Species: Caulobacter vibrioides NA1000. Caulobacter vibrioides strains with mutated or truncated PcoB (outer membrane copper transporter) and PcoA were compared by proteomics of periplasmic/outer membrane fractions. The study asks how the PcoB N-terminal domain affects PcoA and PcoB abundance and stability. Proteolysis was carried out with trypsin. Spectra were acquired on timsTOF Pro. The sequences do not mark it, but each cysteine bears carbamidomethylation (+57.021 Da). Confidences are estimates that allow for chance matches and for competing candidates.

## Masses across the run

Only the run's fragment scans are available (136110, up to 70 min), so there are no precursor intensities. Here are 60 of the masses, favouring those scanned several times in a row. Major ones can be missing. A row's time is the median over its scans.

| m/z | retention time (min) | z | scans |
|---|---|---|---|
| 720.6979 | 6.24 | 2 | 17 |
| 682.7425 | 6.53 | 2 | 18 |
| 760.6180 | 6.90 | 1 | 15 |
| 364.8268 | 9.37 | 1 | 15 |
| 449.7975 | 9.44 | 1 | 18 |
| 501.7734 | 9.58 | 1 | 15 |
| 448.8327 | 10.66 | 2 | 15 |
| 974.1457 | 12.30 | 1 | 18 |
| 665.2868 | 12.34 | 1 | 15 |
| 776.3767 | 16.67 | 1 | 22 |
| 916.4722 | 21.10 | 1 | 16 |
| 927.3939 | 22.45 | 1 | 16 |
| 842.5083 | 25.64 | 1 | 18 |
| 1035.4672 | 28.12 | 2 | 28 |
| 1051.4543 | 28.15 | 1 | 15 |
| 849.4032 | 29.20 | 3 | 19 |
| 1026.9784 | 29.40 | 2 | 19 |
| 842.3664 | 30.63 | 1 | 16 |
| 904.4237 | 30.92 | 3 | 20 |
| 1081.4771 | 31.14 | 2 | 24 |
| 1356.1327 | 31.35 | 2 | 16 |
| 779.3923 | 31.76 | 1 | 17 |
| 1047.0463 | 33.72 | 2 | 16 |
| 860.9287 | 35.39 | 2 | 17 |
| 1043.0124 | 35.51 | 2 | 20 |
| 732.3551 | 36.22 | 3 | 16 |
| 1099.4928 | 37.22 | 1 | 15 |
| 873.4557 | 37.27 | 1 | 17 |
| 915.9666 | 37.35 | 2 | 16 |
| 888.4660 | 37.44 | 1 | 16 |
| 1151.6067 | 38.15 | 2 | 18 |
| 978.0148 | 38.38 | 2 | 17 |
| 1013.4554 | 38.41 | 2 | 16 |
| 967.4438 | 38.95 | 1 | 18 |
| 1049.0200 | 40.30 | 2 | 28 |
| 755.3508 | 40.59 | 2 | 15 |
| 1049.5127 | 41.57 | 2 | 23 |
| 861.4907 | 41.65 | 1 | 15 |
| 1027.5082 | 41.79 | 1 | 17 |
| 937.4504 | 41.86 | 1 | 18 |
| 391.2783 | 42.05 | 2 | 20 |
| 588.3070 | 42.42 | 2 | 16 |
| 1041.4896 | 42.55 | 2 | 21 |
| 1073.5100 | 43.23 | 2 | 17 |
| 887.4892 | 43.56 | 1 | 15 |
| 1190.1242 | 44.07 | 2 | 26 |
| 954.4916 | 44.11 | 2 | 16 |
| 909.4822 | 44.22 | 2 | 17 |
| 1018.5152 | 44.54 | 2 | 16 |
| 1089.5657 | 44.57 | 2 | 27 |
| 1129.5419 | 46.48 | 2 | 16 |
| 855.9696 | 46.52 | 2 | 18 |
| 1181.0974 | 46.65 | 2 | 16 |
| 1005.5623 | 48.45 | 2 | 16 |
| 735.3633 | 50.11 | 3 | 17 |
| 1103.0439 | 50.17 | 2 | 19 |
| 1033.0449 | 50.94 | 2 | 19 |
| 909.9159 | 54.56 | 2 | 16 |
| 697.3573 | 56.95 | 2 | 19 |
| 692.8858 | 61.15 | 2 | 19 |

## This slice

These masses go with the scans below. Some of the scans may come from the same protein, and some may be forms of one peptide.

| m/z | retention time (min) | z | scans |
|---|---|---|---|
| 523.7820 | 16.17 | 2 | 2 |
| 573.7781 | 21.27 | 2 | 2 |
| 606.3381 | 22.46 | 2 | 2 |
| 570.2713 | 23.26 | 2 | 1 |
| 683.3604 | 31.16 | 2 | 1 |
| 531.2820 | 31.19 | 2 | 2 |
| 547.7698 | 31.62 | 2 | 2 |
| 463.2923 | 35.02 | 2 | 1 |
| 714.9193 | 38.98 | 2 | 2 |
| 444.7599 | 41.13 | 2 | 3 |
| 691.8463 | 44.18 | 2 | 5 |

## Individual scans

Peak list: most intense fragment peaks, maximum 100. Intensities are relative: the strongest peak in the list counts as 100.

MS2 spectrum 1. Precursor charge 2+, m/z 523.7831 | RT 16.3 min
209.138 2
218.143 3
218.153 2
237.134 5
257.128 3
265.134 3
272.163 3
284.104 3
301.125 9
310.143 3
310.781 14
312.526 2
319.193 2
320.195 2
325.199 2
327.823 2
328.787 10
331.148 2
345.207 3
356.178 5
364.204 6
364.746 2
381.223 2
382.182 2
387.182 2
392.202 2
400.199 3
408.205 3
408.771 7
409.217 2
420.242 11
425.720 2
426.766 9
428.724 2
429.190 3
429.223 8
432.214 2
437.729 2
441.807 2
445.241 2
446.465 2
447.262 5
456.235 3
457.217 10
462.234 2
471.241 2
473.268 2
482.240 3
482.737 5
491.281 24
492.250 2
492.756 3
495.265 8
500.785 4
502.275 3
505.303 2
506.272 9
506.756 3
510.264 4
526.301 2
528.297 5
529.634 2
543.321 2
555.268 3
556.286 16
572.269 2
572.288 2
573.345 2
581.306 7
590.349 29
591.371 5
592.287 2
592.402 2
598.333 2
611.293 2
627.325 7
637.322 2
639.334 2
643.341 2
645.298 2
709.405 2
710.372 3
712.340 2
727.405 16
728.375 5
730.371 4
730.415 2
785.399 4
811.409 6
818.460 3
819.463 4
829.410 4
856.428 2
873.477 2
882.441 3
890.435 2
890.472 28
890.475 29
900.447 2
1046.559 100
Top hit: GVYHVATTAK
Posterior probability: 0.99
Source protein: ARO8 family aminotransferase/HTH DNA-binding protein (CCNA_03215, A0A0H3CE95)
Marked peaks: y(2)+ = 218.15, y(3)+ = 319.19, y(4)+ = 420.24, y(5)+ = 491.28, y(6)+ = 590.35, y(7)+ = 727.41, y(7)++ = 364.20, y(8)+ = 890.47, y(9)++ = 495.27, b(4)+ = 457.22, b(5)+ = 556.29, b(6)+ = 627.33, b(7)+ = 728.38, b(8)+ = 829.41, b(9)+ = 900.45, y(5)-H2O+ = 473.27, y(5)-H2O++ = 237.13, y(7)-H2O+ = 709.41, b(7)-H2O+ = 710.37, b(8)-H2O+ = 811.41, b(9)-H2O+ = 882.44, a(4)+ = 429.22, prec+ = 1046.56, VYH internal = 400.20, HVAT internal = 409.22

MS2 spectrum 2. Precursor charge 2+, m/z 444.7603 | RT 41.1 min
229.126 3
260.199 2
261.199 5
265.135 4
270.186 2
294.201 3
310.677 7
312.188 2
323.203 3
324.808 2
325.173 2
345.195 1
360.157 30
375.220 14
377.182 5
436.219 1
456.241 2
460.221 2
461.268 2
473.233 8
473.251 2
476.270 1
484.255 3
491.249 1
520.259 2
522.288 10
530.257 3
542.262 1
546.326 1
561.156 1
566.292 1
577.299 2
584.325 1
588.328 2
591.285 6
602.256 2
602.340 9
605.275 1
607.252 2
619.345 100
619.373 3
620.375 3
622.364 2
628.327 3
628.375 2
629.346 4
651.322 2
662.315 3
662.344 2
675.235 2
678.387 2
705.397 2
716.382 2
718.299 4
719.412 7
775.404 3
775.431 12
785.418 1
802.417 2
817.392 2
Top hit: LGVPFDLK
Posterior probability: 0.95
Source protein: Glutathione S-transferase (CCNA_01602, A0A0H3C8D0)
Marked peaks: y(2)+ = 260.20, y(3)+ = 375.22, y(4)+ = 522.29, y(5)+ = 619.35, y(7)+ = 775.43, b(3)+ = 270.19, PFD internal = 360.16

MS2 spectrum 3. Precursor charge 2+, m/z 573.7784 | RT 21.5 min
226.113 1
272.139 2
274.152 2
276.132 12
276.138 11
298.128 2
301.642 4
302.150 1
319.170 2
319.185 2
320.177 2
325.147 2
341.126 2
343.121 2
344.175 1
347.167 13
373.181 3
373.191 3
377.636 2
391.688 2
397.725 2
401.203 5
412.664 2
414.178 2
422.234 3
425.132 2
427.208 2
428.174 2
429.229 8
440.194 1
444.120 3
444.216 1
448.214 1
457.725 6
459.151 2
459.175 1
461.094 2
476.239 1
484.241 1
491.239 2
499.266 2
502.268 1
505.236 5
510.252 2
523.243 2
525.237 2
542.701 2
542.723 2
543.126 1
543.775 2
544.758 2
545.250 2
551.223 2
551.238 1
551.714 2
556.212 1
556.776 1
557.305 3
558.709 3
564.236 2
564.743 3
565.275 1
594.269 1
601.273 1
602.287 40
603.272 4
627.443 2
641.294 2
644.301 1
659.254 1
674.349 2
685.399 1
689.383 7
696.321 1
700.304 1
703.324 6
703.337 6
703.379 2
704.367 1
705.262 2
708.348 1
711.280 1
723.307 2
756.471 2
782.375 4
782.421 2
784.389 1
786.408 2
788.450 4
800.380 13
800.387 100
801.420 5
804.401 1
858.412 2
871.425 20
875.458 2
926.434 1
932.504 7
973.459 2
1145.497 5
Top hit: AGFAPTPGSADR
Posterior probability: 0.99
Source protein: Glutathione S-transferase (CCNA_01602, A0A0H3C8D0)
Marked peaks: y(4)+ = 448.21, y(5)+ = 505.24, y(6)+ = 602.29, y(7)+ = 703.34, y(8)+ = 800.39, y(9)+ = 871.43, b(3)+ = 276.13, b(4)+ = 347.17, b(5)+ = 444.22, y(2)-H2O+ = 272.14, y(8)-H2O+ = 782.38, y(8)-H2O++ = 391.69, y(9)-H2O++ = 427.21, PGSAD internal = 428.17

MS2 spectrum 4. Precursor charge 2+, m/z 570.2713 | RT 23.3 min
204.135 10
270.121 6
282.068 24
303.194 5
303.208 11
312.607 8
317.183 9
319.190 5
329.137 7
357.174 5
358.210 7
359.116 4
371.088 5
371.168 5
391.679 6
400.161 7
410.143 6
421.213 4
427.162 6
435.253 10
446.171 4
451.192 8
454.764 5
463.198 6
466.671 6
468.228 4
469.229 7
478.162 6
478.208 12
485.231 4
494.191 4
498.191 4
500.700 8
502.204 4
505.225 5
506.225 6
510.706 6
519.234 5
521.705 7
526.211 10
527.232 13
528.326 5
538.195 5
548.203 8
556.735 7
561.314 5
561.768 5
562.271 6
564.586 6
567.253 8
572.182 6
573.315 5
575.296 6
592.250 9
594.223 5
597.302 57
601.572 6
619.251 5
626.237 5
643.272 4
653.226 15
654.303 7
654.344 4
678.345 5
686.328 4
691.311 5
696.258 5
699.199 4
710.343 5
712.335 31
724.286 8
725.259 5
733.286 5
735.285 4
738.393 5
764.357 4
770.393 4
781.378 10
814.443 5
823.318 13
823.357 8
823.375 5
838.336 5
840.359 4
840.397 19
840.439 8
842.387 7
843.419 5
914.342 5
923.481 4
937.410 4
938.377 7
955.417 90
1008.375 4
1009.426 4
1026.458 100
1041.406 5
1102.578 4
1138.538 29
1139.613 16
Top hit: LADQDYMVGK
Posterior probability: 0.99
Source protein: Glutathione S-transferase (CCNA_01602, A0A0H3C8D0)
Marked peaks: y(2)+ = 204.14, y(3)+ = 303.21, y(5)+ = 597.30, y(6)+ = 712.34, y(7)+ = 840.40, y(8)+ = 955.42, y(8)++ = 478.21, y(9)+ = 1026.46, y(7)-NH3+ = 823.36, y(8)-H2O+ = 937.41, y(8)-NH3+ = 938.38, y(9)-NH3+ = 1009.43, y(9)-NH3++ = 505.23, b(5)-NH3+ = 526.21, prec-NH3++ = 561.77, QDYM internal = 538.20, prec-NH3++ iso1 = 562.27

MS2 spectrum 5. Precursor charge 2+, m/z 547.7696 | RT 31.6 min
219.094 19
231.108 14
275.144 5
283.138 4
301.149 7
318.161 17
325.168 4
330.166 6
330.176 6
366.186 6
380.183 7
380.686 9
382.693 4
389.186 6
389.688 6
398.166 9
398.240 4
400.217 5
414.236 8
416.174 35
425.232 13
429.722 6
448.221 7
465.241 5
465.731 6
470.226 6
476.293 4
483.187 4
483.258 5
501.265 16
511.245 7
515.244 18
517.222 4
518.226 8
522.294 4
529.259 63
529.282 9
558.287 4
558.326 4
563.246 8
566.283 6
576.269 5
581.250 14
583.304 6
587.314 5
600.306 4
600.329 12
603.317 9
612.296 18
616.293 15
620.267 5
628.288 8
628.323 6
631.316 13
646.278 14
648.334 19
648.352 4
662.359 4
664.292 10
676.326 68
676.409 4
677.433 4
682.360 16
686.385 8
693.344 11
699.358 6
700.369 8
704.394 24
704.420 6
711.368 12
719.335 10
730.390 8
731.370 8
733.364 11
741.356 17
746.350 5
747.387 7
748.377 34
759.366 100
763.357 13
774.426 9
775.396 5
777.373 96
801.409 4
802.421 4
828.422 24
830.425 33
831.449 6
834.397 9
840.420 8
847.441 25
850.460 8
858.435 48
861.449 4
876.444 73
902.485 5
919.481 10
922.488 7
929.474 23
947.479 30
Top hit: GDKDIFTVAE
Posterior probability: 0.99
Source protein: Tryptophan synthase beta chain (trpB, P12290)
Marked peaks: y(2)+ = 219.09, y(3)+ = 318.16, y(5)+ = 566.28, y(8)+ = 922.49, b(3)+ = 301.15, b(4)+ = 416.17, b(5)+ = 529.26, b(6)+ = 676.33, b(7)+ = 777.37, b(7)++ = 389.19, b(8)+ = 876.44, b(9)+ = 947.48, b(3)-H2O+ = 283.14, b(4)-H2O+ = 398.17, b(5)-H2O+ = 511.25, b(7)-H2O+ = 759.37, b(7)-H2O++ = 380.18, b(8)-H2O+ = 858.44, b(8)-H2O++ = 429.72, b(9)-H2O+ = 929.47, b(9)-H2O++ = 465.24, b(9)-NH3++ = 465.73, a(5)+ = 501.27, a(6)+ = 648.33, a(9)+ = 919.48

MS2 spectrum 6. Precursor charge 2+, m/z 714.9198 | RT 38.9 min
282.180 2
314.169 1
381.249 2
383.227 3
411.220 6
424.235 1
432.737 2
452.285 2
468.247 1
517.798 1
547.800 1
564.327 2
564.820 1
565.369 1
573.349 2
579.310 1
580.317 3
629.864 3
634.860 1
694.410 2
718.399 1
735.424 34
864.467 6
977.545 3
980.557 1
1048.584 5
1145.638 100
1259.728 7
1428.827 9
Top hit: GIIPALEPAHALAR
Posterior probability: 0.90
Source protein: Tryptophan synthase beta chain (trpB, P12290)
Marked peaks: y(7)+ = 735.42, y(8)+ = 864.47, y(8)++ = 432.74, y(9)+ = 977.55, y(10)+ = 1048.58, y(11)+ = 1145.64, y(12)++ = 629.86, b(4)+ = 381.25, b(5)+ = 452.29, b(6)+ = 565.37, b(7)+ = 694.41, y(7)-NH3+ = 718.40, prec+ = 1428.83, IPA internal = 282.18, ALE internal = 314.17, PALE internal = 411.22, PALEPA internal = 579.31

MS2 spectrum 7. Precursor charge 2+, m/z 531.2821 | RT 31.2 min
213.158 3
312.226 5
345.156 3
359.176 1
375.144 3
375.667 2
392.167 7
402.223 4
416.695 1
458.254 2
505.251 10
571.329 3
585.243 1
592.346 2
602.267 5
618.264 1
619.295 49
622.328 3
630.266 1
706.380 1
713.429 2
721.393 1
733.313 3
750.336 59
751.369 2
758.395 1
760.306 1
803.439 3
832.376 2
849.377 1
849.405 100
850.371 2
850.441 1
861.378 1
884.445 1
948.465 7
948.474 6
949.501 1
Top hit: IVVMNLCGR
Posterior probability: 0.99
Source protein: Tryptophan synthase beta chain (trpB, P12290)
Marked peaks: y(3)+ = 392.17, y(4)+ = 505.25, y(5)+ = 619.30, y(6)+ = 750.34, y(6)++ = 375.67, y(7)+ = 849.41, y(8)+ = 948.47, b(2)+ = 213.16, b(3)+ = 312.23, y(3)-NH3+ = 375.14, y(5)-NH3+ = 602.27, y(6)-NH3+ = 733.31, y(7)-NH3+ = 832.38, y(7)-NH3++ = 416.70, VMN internal = 345.16

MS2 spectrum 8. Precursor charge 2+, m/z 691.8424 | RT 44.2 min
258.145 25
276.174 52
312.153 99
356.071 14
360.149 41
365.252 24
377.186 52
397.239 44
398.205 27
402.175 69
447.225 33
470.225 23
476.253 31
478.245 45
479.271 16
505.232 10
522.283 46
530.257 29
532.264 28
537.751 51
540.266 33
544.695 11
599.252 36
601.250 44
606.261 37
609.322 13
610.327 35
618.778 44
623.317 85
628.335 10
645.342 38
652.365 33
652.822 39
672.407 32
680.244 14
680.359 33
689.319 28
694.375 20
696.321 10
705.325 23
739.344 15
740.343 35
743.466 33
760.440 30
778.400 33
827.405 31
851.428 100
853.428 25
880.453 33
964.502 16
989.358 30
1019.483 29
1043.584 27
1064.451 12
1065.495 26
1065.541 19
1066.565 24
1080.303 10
Top hit: TDTTLIDFVSDR
Posterior probability: 0.99
Source protein: Exodeoxyribonuclease 7 large subunit (xseA, B8GYM1)
Marked peaks: y(4)+ = 476.25, y(5)+ = 623.32, y(7)+ = 851.43, y(8)+ = 964.50, y(9)+ = 1065.54, b(5)+ = 532.26, b(6)+ = 645.34, y(3)-NH3+ = 360.15

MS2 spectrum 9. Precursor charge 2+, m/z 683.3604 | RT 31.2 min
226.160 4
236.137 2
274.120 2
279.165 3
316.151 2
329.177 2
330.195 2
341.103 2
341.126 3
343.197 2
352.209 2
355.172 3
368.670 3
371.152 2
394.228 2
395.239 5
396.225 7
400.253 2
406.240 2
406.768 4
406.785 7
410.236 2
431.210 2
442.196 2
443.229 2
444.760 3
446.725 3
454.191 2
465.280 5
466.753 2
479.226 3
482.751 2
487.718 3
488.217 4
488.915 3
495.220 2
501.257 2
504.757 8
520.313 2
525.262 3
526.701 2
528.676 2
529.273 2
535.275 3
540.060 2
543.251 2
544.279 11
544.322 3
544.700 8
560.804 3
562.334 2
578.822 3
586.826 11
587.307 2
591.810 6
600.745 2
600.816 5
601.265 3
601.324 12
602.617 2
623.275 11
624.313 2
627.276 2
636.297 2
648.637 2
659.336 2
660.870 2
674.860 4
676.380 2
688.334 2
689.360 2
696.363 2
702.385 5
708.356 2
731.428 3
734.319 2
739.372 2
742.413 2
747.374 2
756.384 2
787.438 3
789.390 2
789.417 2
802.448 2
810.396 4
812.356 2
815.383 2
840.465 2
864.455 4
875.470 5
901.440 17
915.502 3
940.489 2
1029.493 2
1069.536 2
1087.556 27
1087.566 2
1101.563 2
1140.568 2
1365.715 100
Top hit: PKPAAPPAGQGDLF
Posterior probability: 0.99
Source protein: Exodeoxyribonuclease 7 large subunit (xseA, B8GYM1)
Marked peaks: y(2)+ = 279.17, y(6)+ = 636.30, y(9)+ = 901.44, y(12)+ = 1140.57, b(5)+ = 465.28, b(6)+ = 562.33, b(7)++ = 330.20, b(9)+ = 787.44, b(9)++ = 394.23, b(10)+ = 915.50, b(12)+ = 1087.56, b(12)++ = 544.28, b(13)++ = 600.82, b(6)-H2O+ = 544.32, b(12)-H2O+ = 1069.54, b(12)-H2O++ = 535.28, b(13)-H2O++ = 591.81, prec+ = 1365.72

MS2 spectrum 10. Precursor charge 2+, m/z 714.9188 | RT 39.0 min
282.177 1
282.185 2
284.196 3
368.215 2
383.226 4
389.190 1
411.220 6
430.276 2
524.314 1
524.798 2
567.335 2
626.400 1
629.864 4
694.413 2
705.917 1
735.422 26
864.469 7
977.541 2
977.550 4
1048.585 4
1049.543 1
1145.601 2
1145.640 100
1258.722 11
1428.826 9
The same precursor as scan 6 and at about the same time. Recurring here: scan 6's b(7)+, y(7)+, y(8)+, y(9)+, y(10)+, y(11)+ and y(12)++.
Top hit: GIIPALEPAHALAR
Posterior probability: 0.99
Source protein: Tryptophan synthase beta chain (trpB, P12290)
Marked peaks: y(4)+ = 430.28, y(5)+ = 567.34, y(7)+ = 735.42, y(7)++ = 368.22, y(8)+ = 864.47, y(9)+ = 977.55, y(10)+ = 1048.59, y(10)++ = 524.80, y(11)+ = 1145.64, y(12)+ = 1258.72, y(12)++ = 629.86, b(3)+ = 284.20, b(7)+ = 694.41, prec-H2O++ = 705.92, prec+ = 1428.83, PALE internal = 411.22

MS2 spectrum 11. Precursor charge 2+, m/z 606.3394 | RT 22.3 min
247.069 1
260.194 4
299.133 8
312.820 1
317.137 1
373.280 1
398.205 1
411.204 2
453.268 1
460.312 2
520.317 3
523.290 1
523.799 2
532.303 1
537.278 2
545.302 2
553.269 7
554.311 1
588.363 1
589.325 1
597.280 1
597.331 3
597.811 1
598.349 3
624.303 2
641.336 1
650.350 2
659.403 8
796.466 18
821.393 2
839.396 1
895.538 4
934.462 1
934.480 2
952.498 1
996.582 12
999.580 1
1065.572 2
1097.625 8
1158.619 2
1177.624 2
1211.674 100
Top hit: NTTVHAQSLLK
Posterior probability: 0.99
Source protein: Exodeoxyribonuclease 7 large subunit (xseA, B8GYM1)
Marked peaks: y(2)+ = 260.19, y(3)+ = 373.28, y(4)+ = 460.31, y(5)+ = 588.36, y(6)+ = 659.40, y(7)+ = 796.47, y(8)+ = 895.54, y(9)+ = 996.58, y(10)+ = 1097.63, b(5)+ = 553.27, b(6)+ = 624.30, b(8)+ = 839.40, b(9)+ = 952.50, b(10)+ = 1065.57, b(3)-H2O+ = 299.13, b(4)-H2O+ = 398.21, b(8)-H2O+ = 821.39, b(8)-H2O++ = 411.20, b(9)-H2O+ = 934.48, prec-H2O++ = 597.33, prec+ = 1211.67

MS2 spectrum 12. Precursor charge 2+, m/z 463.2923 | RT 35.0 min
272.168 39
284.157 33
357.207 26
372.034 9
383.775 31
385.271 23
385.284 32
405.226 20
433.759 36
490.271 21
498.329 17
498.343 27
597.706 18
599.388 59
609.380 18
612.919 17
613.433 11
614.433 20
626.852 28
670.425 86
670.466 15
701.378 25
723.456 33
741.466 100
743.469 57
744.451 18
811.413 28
Top hit: ALAATLLPR
Posterior probability: 0.99
Source protein: ARO8 family aminotransferase/HTH DNA-binding protein (CCNA_03215, A0A0H3CE95)
Marked peaks: y(2)+ = 272.17, y(4)+ = 498.34, y(5)+ = 599.39, y(6)+ = 670.43, y(7)+ = 741.47, y(7)-H2O+ = 723.46

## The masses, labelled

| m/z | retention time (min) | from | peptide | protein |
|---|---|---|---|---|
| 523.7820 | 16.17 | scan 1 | GVYHVATTAK | ARO8 family aminotransferase/HTH DNA-binding protein (A0A0H3CE95) |
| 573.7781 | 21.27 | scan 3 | AGFAPTPGSADR | Glutathione S-transferase (A0A0H3C8D0) |
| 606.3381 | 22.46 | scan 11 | NTTVHAQSLLK | xseA |
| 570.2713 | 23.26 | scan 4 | LADQDYMVGK | Glutathione S-transferase (A0A0H3C8D0) |
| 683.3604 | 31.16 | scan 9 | PKPAAPPAGQGDLF | xseA |
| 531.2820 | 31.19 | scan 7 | IVVMNLCGR | trpB |
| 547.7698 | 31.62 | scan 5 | GDKDIFTVAE | trpB |
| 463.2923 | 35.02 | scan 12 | ALAATLLPR | ARO8 family aminotransferase/HTH DNA-binding protein (A0A0H3CE95) |
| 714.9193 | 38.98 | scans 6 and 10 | GIIPALEPAHALAR | trpB |
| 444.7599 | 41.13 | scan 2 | LGVPFDLK | Glutathione S-transferase (A0A0H3C8D0) |
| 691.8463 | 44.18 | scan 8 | TDTTLIDFVSDR | xseA |

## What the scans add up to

- Scans 1 and 12: 2 peptides of ARO8 family aminotransferase/HTH DNA-binding protein (CCNA_03215, A0A0H3CE95). These scans cover residues 319-328 and 393-401 of its 471 residues.
- Scans 2, 3 and 4: 3 peptides of Glutathione S-transferase (CCNA_01602, A0A0H3C8D0). These scans cover residues 23-30, 80-91 and 146-155 of its 212 residues.
- Scans 5, 6, 7 and 10: 3 peptides of Tryptophan synthase beta chain (trpB, P12290). These scans cover residues 356-369 and 382-400 of its 406 residues.
- Scans 8, 9 and 11: 3 peptides of Exodeoxyribonuclease 7 large subunit (xseA, B8GYM1). These scans cover residues 249-260, 340-350 and 492-505 of its 505 residues.